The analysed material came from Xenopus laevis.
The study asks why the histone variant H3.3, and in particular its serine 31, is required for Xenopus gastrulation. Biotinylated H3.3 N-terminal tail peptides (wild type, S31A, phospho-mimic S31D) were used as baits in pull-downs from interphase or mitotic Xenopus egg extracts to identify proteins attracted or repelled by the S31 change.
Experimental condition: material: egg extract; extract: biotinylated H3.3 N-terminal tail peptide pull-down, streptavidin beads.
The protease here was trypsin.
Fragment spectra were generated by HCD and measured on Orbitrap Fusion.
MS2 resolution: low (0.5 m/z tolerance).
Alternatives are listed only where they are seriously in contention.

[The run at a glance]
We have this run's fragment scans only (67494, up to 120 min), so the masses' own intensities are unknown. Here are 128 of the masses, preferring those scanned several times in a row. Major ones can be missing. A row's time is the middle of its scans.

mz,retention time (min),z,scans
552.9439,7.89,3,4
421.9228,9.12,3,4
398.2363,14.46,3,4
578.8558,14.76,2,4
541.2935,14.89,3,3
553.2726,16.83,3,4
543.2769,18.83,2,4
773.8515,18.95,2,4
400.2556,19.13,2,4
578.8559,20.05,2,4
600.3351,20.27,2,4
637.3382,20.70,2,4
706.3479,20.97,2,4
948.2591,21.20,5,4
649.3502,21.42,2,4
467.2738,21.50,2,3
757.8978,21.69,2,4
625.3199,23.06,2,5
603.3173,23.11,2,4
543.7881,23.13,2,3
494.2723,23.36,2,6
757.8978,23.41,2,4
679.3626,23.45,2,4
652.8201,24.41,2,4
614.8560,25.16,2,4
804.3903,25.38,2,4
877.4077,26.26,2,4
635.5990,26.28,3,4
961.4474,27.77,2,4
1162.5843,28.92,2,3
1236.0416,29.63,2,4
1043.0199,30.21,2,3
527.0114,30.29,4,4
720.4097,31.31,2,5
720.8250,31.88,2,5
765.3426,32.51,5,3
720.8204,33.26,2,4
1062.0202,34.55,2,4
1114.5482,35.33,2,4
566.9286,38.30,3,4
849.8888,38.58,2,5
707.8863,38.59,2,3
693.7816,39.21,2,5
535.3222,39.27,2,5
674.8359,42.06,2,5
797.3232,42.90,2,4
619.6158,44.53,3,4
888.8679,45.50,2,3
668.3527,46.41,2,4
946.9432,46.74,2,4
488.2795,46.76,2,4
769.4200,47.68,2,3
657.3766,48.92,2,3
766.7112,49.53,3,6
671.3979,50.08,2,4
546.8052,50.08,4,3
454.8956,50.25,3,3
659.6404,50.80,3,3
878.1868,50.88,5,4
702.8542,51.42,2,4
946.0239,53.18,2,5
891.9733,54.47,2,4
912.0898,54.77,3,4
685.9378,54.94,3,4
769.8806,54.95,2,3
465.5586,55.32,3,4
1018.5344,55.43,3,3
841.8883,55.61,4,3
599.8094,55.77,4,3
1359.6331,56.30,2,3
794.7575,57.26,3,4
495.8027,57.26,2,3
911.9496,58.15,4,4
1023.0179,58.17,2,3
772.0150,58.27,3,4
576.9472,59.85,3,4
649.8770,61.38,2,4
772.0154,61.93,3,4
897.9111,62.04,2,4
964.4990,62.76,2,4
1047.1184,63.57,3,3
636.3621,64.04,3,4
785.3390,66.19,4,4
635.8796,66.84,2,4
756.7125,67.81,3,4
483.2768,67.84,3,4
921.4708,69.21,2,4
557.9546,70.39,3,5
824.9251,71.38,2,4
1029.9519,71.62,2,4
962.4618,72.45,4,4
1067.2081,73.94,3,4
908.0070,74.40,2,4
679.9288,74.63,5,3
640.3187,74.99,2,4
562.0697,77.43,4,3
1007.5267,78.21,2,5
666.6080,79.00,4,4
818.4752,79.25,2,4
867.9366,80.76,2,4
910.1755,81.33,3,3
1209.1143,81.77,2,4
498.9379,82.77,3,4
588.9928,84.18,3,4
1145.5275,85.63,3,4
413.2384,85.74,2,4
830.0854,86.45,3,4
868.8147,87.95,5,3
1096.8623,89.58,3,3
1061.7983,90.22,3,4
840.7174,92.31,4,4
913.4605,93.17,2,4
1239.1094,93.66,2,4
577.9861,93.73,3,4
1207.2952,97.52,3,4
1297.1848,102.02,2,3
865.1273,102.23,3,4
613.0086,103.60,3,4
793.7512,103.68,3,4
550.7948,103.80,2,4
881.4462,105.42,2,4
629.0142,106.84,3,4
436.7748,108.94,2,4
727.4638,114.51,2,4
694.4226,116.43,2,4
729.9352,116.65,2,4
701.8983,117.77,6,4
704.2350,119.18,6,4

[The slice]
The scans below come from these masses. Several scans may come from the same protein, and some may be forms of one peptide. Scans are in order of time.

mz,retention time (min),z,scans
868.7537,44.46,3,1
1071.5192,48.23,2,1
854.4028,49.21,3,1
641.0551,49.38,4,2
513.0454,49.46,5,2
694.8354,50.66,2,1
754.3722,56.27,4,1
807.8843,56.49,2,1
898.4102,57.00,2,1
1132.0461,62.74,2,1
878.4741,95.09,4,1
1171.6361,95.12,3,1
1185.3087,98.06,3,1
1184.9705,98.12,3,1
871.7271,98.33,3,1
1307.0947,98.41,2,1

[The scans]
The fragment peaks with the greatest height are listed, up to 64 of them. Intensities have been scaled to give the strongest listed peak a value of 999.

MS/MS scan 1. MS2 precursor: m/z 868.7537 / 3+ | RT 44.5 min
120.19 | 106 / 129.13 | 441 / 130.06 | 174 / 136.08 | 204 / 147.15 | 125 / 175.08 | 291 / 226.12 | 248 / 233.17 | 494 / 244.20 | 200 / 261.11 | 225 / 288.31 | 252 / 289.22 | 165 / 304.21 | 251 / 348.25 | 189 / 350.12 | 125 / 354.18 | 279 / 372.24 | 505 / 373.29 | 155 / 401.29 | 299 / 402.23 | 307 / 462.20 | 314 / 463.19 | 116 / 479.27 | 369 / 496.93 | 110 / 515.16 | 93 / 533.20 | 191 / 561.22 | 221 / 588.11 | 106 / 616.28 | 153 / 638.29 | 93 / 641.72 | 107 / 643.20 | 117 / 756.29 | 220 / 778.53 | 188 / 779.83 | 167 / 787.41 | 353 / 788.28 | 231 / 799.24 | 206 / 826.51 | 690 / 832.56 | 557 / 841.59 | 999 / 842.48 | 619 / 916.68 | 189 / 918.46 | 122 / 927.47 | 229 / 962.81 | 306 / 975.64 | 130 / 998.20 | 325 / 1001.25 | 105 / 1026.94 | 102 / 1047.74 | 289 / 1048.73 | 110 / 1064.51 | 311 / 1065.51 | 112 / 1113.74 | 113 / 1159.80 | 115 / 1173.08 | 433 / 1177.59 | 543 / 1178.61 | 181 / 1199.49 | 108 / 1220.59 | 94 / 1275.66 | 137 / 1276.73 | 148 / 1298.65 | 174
Possible sequences:
* FLSYVASFDENDSKTQEGVDPKK, probability 0.99
From: Rab GDP dissociation inhibitor (XELAEV_18017866mg, A0A974DER7)
Identified fragments: 372.24 y3, 233.17 a2, 129.13 y1-H2O, 998.20 y18²⁺, 962.81 y17²⁺, 1047.74 y19²⁺, 354.18 y3-H2O, 261.11 b2, 136.08 imm. Y, 348.25 b3, 373.29 y3 iso1, 147.15 y1, 643.20 y6, 120.19 imm. F

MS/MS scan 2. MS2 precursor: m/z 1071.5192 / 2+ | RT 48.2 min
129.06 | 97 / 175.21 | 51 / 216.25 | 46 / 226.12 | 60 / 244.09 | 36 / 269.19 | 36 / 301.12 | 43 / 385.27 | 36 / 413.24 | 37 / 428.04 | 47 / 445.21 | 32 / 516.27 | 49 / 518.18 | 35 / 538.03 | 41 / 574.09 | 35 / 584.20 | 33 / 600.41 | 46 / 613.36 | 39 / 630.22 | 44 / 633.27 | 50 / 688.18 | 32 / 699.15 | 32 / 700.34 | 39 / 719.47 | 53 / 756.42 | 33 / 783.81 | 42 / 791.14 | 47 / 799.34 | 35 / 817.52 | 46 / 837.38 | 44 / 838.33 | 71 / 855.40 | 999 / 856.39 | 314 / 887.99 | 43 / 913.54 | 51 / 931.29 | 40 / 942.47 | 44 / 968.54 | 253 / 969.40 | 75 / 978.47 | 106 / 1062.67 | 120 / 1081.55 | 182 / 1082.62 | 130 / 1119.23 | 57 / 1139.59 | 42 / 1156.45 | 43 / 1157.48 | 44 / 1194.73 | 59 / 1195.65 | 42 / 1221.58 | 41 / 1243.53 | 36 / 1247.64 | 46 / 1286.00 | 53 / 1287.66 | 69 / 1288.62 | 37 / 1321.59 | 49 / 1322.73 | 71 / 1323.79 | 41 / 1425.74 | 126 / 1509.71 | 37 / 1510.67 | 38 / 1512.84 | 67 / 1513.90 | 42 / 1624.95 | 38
Possible sequences:
* NTNDANSCQIIIPQNQVNR, probability 0.99
From: Rab GDP dissociation inhibitor (XELAEV_18017866mg, A0A974DER7)
Identified fragments: 855.40 y7, 856.39 y7 iso1, 968.54 y8, 1081.55 y9, 1082.62 y9 iso1, 1425.74 y12, 1062.67 p-H2O²⁺, 969.40 y8 iso1, 1322.73 y11, 1287.66 b12, 1194.73 y10, 175.21 y1, 216.25 b2, 630.22 b6, 837.38 y7-H2O, 1157.48 b11-NH3, 1156.45 b11-H2O, 1195.65 y10 iso1, 1323.79 y11 iso1, 931.29 b9-NH3, 700.34 b7-NH3, 1288.62 b12 iso1, 445.21 b4

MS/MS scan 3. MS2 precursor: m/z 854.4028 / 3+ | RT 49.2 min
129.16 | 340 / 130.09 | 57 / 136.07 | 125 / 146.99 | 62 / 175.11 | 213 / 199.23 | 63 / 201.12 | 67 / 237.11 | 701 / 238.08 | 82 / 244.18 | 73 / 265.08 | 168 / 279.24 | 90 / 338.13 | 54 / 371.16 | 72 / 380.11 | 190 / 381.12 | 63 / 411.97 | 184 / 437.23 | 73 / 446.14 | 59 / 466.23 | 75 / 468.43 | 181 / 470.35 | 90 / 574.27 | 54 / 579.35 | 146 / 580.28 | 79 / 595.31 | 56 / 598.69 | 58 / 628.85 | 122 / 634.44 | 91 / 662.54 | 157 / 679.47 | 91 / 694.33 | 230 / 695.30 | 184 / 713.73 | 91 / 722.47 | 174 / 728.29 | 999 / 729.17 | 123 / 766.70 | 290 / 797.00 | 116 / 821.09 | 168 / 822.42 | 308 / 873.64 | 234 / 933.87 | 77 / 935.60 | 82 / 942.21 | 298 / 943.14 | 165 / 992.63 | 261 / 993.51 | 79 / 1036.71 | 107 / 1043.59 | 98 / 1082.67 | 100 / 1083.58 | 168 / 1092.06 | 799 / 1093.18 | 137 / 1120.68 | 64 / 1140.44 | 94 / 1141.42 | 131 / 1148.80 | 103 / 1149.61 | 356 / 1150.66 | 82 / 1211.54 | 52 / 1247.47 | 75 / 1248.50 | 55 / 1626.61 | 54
Possible sequences:
* TYDPTTHFETTCNDIKDIYKR, probability 0.99
From: Rab GDP dissociation inhibitor (XELAEV_18017866mg, A0A974DER7)
Identified fragments: 728.29 y18³⁺, 237.11 a2, 822.42 y6, 942.21 y15²⁺, 766.70 y19³⁺, 992.63 y16²⁺, 873.64 y14²⁺, 694.33 y5, 175.11 y1, 380.11 b3, 411.97 y6²⁺, 468.43 y7²⁺, 265.08 b2, 579.35 y4, 136.07 imm. Y, 1082.67 y18-H2O²⁺, 634.44 y10²⁺, 935.60 y7, 466.23 y3, 381.12 b3 iso1, 1626.61 b14

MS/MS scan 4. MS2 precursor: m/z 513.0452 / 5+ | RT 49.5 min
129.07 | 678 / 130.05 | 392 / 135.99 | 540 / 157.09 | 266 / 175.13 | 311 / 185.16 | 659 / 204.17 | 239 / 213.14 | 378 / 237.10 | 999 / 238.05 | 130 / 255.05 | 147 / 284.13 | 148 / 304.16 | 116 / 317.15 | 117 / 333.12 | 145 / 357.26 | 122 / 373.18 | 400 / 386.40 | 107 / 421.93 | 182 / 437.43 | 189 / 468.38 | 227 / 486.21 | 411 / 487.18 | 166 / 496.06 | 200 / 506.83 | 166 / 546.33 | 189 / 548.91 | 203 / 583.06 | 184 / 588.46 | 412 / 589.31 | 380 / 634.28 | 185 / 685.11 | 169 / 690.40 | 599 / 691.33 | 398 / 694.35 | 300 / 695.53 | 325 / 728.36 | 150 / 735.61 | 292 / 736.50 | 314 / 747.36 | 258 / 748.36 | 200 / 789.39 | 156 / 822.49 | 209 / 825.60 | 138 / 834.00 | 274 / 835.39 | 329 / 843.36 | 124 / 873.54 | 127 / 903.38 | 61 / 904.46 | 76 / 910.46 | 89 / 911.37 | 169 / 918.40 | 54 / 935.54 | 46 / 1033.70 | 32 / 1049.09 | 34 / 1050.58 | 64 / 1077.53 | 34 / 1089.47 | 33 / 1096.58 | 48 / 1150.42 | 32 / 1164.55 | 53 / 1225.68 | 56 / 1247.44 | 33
Same neutral mass as scan 3, in a different charge state and at about the same time. The peaks in common include scan 3's y1, y5, y6, y7, y7²⁺, y10²⁺, y14²⁺ and y18³⁺.
Possible sequences:
* TYDPTTHFETTCNDIKDIYKR, probability 0.99
From: Rab GDP dissociation inhibitor (XELAEV_18017866mg, A0A974DER7)
Identified fragments: 237.10 a2, 690.40 b12-H2O²⁺, 135.99 imm. Y, 588.46 b10-H2O²⁺, 175.13 y1, 694.35 y5, 735.61 y12²⁺, 157.09 y1-H2O, 747.36 b13-H2O²⁺, 468.38 y7²⁺, 822.49 y6, 634.28 y10²⁺, 583.06 y9²⁺ or y14³⁺, 685.11 y11²⁺, 728.36 y18³⁺, 873.54 y14²⁺, 1050.58 y8, 918.40 y7-NH3, 1164.55 y9, 935.54 y7, 1033.70 y8-NH3

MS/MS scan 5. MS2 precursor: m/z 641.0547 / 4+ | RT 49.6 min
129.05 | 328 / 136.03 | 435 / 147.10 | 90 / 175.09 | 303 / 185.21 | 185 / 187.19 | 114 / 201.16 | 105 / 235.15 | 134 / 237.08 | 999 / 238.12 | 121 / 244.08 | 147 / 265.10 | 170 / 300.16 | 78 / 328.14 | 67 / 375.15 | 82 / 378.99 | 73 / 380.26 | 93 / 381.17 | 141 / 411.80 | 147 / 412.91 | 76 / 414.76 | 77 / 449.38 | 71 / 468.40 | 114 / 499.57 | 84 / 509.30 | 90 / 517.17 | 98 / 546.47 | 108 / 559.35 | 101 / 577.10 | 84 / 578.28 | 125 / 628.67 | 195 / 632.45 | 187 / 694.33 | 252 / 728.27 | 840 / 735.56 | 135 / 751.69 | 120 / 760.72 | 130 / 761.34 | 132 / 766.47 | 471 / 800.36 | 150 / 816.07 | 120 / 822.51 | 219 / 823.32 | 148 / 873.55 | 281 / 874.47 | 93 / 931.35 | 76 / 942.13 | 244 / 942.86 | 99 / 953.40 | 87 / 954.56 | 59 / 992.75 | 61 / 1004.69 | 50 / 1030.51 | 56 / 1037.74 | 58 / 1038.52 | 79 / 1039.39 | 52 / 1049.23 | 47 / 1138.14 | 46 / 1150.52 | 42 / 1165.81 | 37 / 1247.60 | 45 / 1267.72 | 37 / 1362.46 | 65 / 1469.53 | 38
The same neutral mass as scan 4, in a different charge state and at about the same time. The peaks in common include that scan's y1, y5, y6, y7²⁺, y12²⁺, y14²⁺ and y18³⁺.
Possible sequences:
* TYDPTTHFETTCNDIKDIYKR, probability 0.99
From: Rab GDP dissociation inhibitor (XELAEV_18017866mg, A0A974DER7)
Identified fragments: 237.08 a2, 728.27 y18³⁺, 766.47 y19³⁺, 136.03 imm. Y, 175.09 y1, 873.55 y14²⁺, 694.33 y5, 942.13 y15²⁺, 822.51 y6, 628.67 y15³⁺, 265.10 b2, 800.36 y13²⁺, 823.32 y6 iso1, 411.80 y6²⁺, 735.56 y12²⁺, 578.28 b5, 468.40 y7²⁺, 380.26 b3, 992.75 y16²⁺, 1267.72 y10

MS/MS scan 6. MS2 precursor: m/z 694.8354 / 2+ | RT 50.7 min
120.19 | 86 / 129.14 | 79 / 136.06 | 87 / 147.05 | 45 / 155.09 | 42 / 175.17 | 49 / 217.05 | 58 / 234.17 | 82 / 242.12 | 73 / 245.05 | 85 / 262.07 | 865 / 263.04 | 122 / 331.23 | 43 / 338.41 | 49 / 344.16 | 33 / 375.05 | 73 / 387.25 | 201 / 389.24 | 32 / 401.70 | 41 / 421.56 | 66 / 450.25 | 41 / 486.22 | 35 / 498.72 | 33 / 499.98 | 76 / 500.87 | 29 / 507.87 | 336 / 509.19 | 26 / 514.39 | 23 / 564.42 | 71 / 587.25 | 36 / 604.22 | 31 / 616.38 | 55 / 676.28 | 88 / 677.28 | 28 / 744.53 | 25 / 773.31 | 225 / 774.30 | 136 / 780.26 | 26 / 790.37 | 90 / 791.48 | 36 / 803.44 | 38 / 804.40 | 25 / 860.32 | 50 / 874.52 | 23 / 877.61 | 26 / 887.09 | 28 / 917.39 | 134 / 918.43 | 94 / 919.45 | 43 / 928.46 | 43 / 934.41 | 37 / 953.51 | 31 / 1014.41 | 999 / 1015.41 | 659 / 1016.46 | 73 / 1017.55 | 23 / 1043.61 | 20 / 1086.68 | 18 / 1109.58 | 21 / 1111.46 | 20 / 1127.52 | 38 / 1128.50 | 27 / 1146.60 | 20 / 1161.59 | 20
Possible sequences:
* FNIPGSPPESMGR, probability 0.99
From: Rab GDP dissociation inhibitor (XELAEV_18017866mg, A0A974DER7)
Identified fragments: 1014.41 y10, 262.07 b2, 1015.41 y10 iso1, 507.87 y10²⁺, 773.31 y7, 387.25 y7²⁺, 774.30 y7 iso1, 917.39 y9, 918.43 y9 iso1, 676.28 y6, 245.05 b2-NH3, 234.17 a2, 375.05 b3, 564.42 y11²⁺, 616.38 b6, 860.32 y8, 175.17 y1, 450.25 y4, 1127.52 y11, 677.28 y6 iso1, 1128.50 y11 iso1, 1109.58 y11-H2O

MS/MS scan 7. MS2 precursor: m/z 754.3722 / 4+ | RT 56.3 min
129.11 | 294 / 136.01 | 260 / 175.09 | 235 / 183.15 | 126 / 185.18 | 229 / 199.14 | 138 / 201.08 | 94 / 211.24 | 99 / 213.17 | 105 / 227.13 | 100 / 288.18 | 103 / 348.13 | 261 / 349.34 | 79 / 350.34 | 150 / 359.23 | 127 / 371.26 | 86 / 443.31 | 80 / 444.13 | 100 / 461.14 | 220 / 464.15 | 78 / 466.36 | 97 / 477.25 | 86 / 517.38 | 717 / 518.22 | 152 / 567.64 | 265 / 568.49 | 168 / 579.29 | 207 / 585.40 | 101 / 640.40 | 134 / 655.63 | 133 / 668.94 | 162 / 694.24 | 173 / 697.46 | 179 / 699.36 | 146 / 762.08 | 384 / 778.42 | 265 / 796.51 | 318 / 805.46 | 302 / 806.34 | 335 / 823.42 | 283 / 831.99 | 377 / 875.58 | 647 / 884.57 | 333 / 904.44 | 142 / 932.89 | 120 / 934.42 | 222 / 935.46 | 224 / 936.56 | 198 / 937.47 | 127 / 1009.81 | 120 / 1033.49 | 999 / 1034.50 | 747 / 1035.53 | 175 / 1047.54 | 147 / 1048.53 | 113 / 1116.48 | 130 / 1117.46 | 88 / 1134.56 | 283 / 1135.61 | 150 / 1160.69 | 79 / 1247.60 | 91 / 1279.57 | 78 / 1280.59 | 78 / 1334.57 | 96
Possible sequences:
* VLHMDRNSYYGGESASITPLEDLYKR, probability 0.99
From: Rab GDP dissociation inhibitor (XELAEV_18017866mg, A0A974DER7)
Identified fragments: 1033.49 y8, 1034.50 y8 iso1, 517.38 y8²⁺, 875.58 b16-H2O²⁺, 762.08 b13²⁺, 831.99 b15-H2O²⁺, 884.57 b16²⁺, 796.51 b14-H2O²⁺, 805.46 b14²⁺, 1134.56 y9, 823.42 y6, 136.01 imm. Y, 175.09 y1, 185.18 a2, 935.46 b8-H2O, 579.29 y4, 697.46 b12²⁺, 668.94 b11²⁺, 1135.61 y9 iso1, 640.40 b10²⁺, 1116.48 b9, 213.17 b2, 466.36 y3, 1334.57 y11, 1247.60 y10, 1117.46 b9 iso1, 477.25 b8²⁺, 1280.59 b10 iso1, 464.15 b4-NH3, 1279.57 b10

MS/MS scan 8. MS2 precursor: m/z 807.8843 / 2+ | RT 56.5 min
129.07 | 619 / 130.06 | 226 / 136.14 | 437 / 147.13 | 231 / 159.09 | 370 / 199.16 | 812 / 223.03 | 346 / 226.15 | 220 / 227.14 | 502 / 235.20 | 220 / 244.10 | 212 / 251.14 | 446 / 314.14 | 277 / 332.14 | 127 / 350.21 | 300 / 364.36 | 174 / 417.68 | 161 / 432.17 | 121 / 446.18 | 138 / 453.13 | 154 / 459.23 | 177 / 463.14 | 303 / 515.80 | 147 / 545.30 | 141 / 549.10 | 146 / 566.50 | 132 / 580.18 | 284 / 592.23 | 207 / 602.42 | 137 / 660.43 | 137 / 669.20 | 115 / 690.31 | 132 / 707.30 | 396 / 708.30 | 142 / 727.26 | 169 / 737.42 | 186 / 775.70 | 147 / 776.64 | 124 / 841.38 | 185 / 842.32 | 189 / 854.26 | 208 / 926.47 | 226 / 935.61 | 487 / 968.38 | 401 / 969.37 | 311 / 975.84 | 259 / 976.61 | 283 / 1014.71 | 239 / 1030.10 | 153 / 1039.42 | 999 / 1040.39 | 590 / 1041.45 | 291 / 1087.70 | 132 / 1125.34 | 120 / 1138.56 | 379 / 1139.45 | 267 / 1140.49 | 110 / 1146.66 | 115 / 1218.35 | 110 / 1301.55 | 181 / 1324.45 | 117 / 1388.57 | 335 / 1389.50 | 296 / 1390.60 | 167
Possible sequences:
* LLSYVANFDENDSK, probability 0.99
From: a variant or close relative of Rab GDP dissociation inhibitor (XELAEV_18017866mg, A0A974DER7)
Identified fragments: 1039.42 y9, 199.16 a2, 129.07 y1-H2O, 1040.39 y9 iso1, 227.14 b2, 136.14 imm. Y, 968.38 y8, 707.30 y6, 1138.56 y10, 1388.57 y12, 969.37 y8 iso1, 463.14 y4, 1389.50 y12 iso1, 314.14 b3, 1139.45 y10 iso1, 147.13 y1, 854.26 y7, 592.23 y5, 1301.55 y11, 459.23 b4-H2O, 708.30 y6 iso1, 446.18 y4-NH3, 690.31 y6-NH3, 332.14 y3-NH3

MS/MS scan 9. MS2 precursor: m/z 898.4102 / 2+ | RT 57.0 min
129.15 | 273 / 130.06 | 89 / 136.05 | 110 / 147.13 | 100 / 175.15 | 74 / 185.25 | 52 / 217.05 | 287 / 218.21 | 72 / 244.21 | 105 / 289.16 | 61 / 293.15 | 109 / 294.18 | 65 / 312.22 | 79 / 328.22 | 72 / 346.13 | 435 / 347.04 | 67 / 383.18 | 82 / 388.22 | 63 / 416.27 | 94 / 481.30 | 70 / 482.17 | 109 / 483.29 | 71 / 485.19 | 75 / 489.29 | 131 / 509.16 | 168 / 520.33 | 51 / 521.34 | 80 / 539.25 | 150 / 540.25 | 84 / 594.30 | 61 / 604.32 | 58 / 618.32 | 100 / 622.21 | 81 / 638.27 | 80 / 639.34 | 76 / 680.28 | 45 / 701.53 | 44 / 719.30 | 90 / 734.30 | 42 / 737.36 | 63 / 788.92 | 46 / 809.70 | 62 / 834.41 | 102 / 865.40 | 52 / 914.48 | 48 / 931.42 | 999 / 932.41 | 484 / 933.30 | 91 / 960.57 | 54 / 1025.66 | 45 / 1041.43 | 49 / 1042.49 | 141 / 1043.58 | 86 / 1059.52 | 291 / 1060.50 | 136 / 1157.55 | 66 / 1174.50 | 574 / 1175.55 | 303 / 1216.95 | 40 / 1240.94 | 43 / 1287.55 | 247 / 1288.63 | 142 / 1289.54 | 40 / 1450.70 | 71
Possible sequences:
* TDEYLDQPCLETVNR, probability 0.99
From: Rab GDP dissociation inhibitor (XELAEV_18017866mg, A0A974DER7)
Identified fragments: 931.42 y8, 1174.50 y10, 932.41 y8 iso1, 346.13 b3, 1175.55 y10 iso1, 1059.52 y9, 217.05 b2, 1287.55 y11, 509.16 b4, 1288.63 y11 iso1, 1042.49 y9-NH3, 1060.50 y9 iso1, 489.29 y4, 136.05 imm. Y, 834.41 y7, 618.32 y5, 719.30 b6-H2O, 1043.58 y9-NH3 iso1, 622.21 b5, 521.34 y9-H2O²⁺, 175.15 y1, 328.22 b3-H2O, 1450.70 y12, 481.30 a4, 1157.55 y10-NH3, 737.36 b6, 388.22 y3, 594.30 a5, 289.16 y2, 604.32 b5-H2O, 865.40 b7, 1041.43 y9-H2O, 914.48 y8-NH3

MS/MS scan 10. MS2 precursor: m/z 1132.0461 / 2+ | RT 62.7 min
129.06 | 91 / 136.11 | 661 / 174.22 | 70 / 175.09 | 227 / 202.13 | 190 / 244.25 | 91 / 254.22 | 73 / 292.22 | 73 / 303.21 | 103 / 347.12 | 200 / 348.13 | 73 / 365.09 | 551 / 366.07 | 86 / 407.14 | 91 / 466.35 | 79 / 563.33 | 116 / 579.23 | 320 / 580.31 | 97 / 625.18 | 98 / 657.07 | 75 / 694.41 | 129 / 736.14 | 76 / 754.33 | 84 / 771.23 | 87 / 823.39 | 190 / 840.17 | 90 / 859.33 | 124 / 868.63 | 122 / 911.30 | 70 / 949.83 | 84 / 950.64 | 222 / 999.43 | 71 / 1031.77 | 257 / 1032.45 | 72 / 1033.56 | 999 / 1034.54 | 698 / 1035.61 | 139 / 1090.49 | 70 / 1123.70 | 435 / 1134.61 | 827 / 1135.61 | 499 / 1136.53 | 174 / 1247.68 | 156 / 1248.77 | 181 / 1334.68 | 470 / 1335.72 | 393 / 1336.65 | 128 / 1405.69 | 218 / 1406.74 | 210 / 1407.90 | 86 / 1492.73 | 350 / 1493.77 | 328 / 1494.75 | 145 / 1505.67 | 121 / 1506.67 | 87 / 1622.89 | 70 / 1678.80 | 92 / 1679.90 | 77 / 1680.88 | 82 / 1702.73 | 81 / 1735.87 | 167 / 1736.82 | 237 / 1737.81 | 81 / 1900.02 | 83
Relative to scan 7, the neutral mass is about 751.38 Da lighter. Shared peaks include scan 7's y1, y3, y4, y6, y8, y9, y10 and y11. Shifted by that mass: that scan's b9 to 365.09 (b3 here).
Possible sequences:
* NSYYGGESASITPLEDLYKR, probability 0.99
From: Rab GDP dissociation inhibitor (XELAEV_18017866mg, A0A974DER7)
Identified fragments: 1033.56 y8, 1134.61 y9, 1034.54 y8 iso1, 136.11 imm. Y, 365.09 b3, 1135.61 y9 iso1, 1334.68 y11, 1335.72 y11 iso1, 1492.73 y13, 1493.77 y13 iso1, 579.23 y4, 1031.77 y18²⁺, 175.09 y1, 1405.69 y12, 1406.74 y12 iso1, 347.12 b3-H2O, 823.39 y6, 202.13 b2, 1735.87 y16, 1247.68 y10, 694.41 y5, 868.63 y16²⁺, 303.21 y2, 625.18 b6-NH3, 580.31 y4 iso1, 1678.80 y15, 840.17 y15²⁺ or b8-H2O, 771.23 b7, 366.07 b3 iso1, 754.33 b7-NH3, 949.83 y17²⁺, 466.35 y3, 1679.90 y15 iso1, 999.43 b10-NH3, 174.22 a2, 911.30 b9-H2O

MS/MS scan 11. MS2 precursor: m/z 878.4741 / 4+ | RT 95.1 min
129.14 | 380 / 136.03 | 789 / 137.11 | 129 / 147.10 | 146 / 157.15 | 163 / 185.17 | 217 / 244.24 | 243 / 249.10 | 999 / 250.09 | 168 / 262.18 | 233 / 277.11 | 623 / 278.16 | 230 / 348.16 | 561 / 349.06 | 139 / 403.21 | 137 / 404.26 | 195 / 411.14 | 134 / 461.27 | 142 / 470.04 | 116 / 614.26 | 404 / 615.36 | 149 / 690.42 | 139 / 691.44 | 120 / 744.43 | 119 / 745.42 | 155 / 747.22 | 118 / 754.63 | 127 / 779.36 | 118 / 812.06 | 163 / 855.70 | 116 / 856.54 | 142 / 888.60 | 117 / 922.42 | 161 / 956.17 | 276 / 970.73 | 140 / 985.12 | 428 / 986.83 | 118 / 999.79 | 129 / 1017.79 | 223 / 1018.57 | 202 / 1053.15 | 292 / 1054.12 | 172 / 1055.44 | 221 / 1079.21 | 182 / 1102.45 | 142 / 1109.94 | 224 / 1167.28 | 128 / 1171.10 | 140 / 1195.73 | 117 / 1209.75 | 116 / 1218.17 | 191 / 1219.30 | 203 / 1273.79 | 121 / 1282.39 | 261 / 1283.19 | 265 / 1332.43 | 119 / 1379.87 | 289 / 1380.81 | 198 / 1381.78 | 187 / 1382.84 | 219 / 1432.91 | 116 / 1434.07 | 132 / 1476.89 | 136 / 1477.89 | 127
Possible sequences:
* YIAIVSTTVETNDPEKEIKPALELLEPIEQK, probability 0.99
From: a variant or close relative of Rab GDP dissociation inhibitor (XELAEV_18017866mg, A0A974DER7)
Identified fragments: 249.10 a2, 136.03 imm. Y, 277.11 b2, 348.16 b3, 614.26 y5, 129.14 y1-H2O, 1379.87 y12, 1282.39 y22²⁺, 1109.94 y19²⁺, 1017.79 y27³⁺, 1055.44 y28³⁺, 1380.81 y12 iso1, 404.26 y3, 1079.21 y29³⁺, 615.36 y5 iso1, 147.10 y1, 461.27 b4, 856.54 y7, 690.42 y12²⁺, 1167.28 y20²⁺, 754.63 y13²⁺, 1432.91 y25²⁺

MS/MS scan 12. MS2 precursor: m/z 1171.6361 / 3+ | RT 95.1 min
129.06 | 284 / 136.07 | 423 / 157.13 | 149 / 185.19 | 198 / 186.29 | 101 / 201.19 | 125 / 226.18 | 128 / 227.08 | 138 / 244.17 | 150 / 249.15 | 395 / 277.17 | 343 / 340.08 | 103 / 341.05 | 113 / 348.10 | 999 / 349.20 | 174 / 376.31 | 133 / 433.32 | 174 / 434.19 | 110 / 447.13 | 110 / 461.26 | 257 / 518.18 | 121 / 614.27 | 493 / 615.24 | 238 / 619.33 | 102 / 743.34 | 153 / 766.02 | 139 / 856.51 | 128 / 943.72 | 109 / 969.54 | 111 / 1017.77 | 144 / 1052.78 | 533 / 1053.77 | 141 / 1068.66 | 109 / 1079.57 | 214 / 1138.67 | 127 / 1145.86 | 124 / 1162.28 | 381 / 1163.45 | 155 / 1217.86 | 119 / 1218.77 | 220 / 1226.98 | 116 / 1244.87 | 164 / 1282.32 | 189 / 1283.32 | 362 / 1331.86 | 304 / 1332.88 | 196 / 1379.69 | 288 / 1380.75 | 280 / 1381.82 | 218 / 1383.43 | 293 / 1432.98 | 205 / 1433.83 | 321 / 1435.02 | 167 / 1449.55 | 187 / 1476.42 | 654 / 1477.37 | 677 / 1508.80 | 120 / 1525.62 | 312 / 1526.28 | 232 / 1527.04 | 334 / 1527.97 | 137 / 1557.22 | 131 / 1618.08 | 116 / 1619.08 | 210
Possible sequences:
* YIAIVSTTVETNDPEKEIKPALELLEPIEQK via the M+2 peak, probability 0.99
From: a variant or close relative of Rab GDP dissociation inhibitor (XELAEV_18017866mg, A0A974DER7)
Identified fragments: 348.10 b3, 1476.42 y26²⁺, 1052.78 y18²⁺, 614.27 y5, 136.07 imm. Y, 249.15 a2, 277.17 b2, 1525.62 y27²⁺, 1331.86 y23²⁺, 1379.69 y12, 129.06 y1-H2O, 1380.75 y12 iso1, 461.26 b4, 615.24 y5 iso1, 1619.08 b29²⁺, 1432.98 y25²⁺, 1282.32 y22²⁺, 1449.55 b26²⁺, 743.34 y6, 1017.77 y27³⁺, 856.51 y7, 1217.86 y21²⁺, 1618.08 y29²⁺, 969.54 y8, 619.33 a6

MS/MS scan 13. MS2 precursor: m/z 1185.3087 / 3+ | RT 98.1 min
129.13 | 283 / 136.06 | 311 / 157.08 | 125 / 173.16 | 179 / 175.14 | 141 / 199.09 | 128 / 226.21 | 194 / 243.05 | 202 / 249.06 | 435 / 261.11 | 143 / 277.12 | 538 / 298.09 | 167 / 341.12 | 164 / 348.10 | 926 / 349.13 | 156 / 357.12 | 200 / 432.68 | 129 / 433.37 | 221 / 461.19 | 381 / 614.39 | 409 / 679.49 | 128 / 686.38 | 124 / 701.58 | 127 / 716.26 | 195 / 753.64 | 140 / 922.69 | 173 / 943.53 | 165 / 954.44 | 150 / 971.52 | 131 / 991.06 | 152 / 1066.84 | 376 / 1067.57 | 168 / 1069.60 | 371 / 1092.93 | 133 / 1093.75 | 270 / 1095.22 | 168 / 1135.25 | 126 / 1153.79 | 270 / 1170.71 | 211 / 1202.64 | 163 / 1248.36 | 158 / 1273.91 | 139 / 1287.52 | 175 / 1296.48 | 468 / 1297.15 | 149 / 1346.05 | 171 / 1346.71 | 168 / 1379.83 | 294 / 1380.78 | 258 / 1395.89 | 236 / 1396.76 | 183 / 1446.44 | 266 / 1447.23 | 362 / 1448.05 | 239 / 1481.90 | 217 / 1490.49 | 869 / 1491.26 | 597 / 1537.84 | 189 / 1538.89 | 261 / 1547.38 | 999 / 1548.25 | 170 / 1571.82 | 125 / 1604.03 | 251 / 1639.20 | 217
Possible sequences:
* YIAIISTTVETN[+0.9840]DPEREIKPALELLEPIEQK, probability 0.50
* YIAIISTTVETNDPEREIKPALELLEPIEQK via the M+1 peak, probability 0.40
From: a variant or close relative of Rab GDP dissociation inhibitor (XELAEV_18017866mg, A0A974DER7)
Identified fragments (first sequence): 1547.38 y27²⁺, 348.10 b3, 1490.49 y26²⁺, 277.12 b2, 1296.48 y22²⁺, 249.06 a2, 614.39 y5, 461.19 b4, 1066.84 y18²⁺, 1069.60 y28³⁺, 1447.23 y25²⁺, 136.06 imm. Y, 1379.83 y12, 1380.78 y12 iso1, 1604.03 y28²⁺, 1639.20 y29²⁺, 1481.90 y26-H2O²⁺, 1346.05 y23²⁺

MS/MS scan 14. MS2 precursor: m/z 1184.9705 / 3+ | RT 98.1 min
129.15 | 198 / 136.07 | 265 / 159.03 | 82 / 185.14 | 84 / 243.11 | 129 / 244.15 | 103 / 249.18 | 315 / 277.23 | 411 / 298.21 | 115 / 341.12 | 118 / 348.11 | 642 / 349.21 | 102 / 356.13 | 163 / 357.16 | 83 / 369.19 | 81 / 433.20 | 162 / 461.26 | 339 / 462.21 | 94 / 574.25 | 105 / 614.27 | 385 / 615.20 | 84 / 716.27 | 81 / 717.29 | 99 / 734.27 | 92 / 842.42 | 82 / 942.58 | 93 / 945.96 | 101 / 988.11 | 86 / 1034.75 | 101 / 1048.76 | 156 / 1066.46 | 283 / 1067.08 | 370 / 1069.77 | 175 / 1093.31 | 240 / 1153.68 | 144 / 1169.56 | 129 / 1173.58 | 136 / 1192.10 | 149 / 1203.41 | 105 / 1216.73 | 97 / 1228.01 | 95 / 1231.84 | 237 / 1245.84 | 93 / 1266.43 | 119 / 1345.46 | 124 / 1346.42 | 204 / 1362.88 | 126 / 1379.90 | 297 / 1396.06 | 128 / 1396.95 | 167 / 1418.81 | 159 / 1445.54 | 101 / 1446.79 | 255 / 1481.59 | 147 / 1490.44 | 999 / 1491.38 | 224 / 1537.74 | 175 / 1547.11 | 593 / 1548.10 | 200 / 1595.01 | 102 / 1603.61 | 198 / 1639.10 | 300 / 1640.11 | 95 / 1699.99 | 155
Possible sequences:
* YIAIISTTVETNDPEREIKPALELLEPIEQK, probability 0.90
From: a variant or close relative of Rab GDP dissociation inhibitor (XELAEV_18017866mg, A0A974DER7)
Identified fragments: 1490.44 y26²⁺, 348.11 b3, 1547.11 y27²⁺, 277.23 b2, 614.27 y5, 1067.08 y18²⁺, 461.26 b4, 249.18 a2, 1639.10 y29²⁺, 1379.90 y12, 136.07 imm. Y, 1446.79 y25²⁺, 1093.31 y29³⁺, 1231.84 y21²⁺, 1603.61 y28²⁺, 433.20 a4, 574.25 b5, 1228.01 b22²⁺, 462.21 b4 iso1, 615.20 y5 iso1

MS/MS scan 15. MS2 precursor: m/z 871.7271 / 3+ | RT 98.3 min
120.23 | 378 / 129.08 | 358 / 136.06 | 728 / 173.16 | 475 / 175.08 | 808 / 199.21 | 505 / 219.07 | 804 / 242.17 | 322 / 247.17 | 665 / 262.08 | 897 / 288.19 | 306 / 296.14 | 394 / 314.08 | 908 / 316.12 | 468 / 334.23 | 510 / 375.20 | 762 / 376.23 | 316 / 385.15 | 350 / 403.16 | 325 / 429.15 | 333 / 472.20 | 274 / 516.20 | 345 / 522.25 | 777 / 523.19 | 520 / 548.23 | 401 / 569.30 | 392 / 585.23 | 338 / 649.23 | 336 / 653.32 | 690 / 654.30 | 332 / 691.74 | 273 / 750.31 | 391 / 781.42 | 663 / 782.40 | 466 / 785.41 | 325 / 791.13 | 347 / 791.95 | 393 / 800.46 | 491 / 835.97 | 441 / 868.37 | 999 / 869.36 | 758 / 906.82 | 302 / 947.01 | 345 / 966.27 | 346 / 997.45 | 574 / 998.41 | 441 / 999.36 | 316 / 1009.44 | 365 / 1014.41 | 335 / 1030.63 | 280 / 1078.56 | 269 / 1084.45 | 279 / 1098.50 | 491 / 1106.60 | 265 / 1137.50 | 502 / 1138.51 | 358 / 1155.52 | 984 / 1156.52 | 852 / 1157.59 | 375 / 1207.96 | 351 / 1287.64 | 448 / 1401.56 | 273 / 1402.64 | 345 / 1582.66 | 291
Possible sequences:
* FVSISDMYAPTDMGTESQMFISR, probability 0.99
From: a variant or close relative of Rab GDP dissociation inhibitor (XELAEV_18017866mg, A0A974DER7)
Identified fragments: 868.37 y7, 1155.52 y10, 262.08 y2, 1156.52 y10 iso1, 175.08 y1, 219.07 a2, 522.25 y4, 375.20 y3, 136.06 imm. Y, 653.32 y5, 247.17 b2, 781.42 y6, 997.45 y8, 334.23 b3, 1098.50 y9, 800.46 y14²⁺, 316.12 b3-H2O, 998.41 y8 iso1, 835.97 y15²⁺, 649.23 b6, 1014.41 b9, 654.30 y5 iso1, 1582.66 y14-NH3, 1084.45 y19²⁺, 472.20 b8²⁺, 1401.56 y12

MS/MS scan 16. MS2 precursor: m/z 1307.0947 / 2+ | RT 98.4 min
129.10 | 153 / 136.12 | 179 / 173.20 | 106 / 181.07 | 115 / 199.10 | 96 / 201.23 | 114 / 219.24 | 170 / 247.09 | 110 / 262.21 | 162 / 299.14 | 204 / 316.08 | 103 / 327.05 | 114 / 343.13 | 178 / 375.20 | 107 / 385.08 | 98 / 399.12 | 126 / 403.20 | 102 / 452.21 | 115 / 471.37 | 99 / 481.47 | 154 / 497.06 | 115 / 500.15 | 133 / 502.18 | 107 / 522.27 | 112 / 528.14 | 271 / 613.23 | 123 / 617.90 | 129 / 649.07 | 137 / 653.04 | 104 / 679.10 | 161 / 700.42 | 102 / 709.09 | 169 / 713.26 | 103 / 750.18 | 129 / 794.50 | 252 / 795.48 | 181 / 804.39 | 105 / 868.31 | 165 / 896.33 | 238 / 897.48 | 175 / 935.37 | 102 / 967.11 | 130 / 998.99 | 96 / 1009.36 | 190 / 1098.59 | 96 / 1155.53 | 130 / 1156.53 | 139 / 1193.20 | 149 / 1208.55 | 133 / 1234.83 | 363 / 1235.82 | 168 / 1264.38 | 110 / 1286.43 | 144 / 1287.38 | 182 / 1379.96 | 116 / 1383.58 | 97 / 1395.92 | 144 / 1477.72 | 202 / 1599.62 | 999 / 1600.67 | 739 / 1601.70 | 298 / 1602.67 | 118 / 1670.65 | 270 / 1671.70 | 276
Same neutral mass as scan 15, at another charge and at about the same time. Recurring here: scan 15's b6, y2, y3, y4, y5, y7, y9 and y10.
Possible sequences:
* FVSISDMYAPTDMGTESQMFISR, probability 0.90
From: a variant or close relative of Rab GDP dissociation inhibitor (XELAEV_18017866mg, A0A974DER7)
Identified fragments: 1599.62 y14, 1600.67 y14 iso1, 1671.70 y15 iso1, 1670.65 y15, 136.12 imm. Y, 219.24 a2, 868.31 y7, 262.21 y2, 1286.43 y11, 649.07 b6, 1155.53 y10, 522.27 y4, 247.09 b2, 375.20 y3, 653.04 y5, 316.08 b3-H2O, 1383.58 y12-H2O, 1098.59 y9

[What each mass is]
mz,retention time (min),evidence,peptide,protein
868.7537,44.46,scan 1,FLSYVASFDENDSKTQEGVDPKK,Rab GDP dissociation inhibitor (A0A974DER7)
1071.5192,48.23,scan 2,NTNDANSCQIIIPQNQVNR,Rab GDP dissociation inhibitor (A0A974DER7)
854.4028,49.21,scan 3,TYDPTTHFETTCNDIKDIYKR,Rab GDP dissociation inhibitor (A0A974DER7)
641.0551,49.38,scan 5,TYDPTTHFETTCNDIKDIYKR,Rab GDP dissociation inhibitor (A0A974DER7)
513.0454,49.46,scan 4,TYDPTTHFETTCNDIKDIYKR,Rab GDP dissociation inhibitor (A0A974DER7)
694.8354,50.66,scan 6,FNIPGSPPESMGR,Rab GDP dissociation inhibitor (A0A974DER7)
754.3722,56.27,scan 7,VLHMDRNSYYGGESASITPLEDLYKR,Rab GDP dissociation inhibitor (A0A974DER7)
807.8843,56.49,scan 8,LLSYVANFDENDSK,a variant or close relative of Rab GDP dissociation inhibitor (A0A974DER7)
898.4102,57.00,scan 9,TDEYLDQPCLETVNR,Rab GDP dissociation inhibitor (A0A974DER7)
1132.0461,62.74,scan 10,NSYYGGESASITPLEDLYKR,Rab GDP dissociation inhibitor (A0A974DER7)
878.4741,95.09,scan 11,YIAIVSTTVETNDPEKEIKPALELLEPIEQK,a variant or close relative of Rab GDP dissociation inhibitor (A0A974DER7)
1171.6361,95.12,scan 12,YIAIVSTTVETNDPEKEIKPALELLEPIEQK via the M+2 peak,a variant or close relative of Rab GDP dissociation inhibitor (A0A974DER7)
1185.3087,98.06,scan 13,YIAIISTTVETN[+0.9840]DPEREIKPALELLEPIEQK (uncertain),a variant or close relative of Rab GDP dissociation inhibitor (A0A974DER7)
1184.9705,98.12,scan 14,YIAIISTTVETNDPEREIKPALELLEPIEQK,a variant or close relative of Rab GDP dissociation inhibitor (A0A974DER7)
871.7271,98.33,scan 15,FVSISDMYAPTDMGTESQMFISR,a variant or close relative of Rab GDP dissociation inhibitor (A0A974DER7)
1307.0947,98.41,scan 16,FVSISDMYAPTDMGTESQMFISR,a variant or close relative of Rab GDP dissociation inhibitor (A0A974DER7)

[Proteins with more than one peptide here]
- Scans 1, 2, 3, 4, 5, 6, 7, 8, 9, 10, 11, 12, 13, 14, 15 and 16: 11 peptides of Rab GDP dissociation inhibitor (XELAEV_18017866mg, A0A974DER7) or of its close relatives.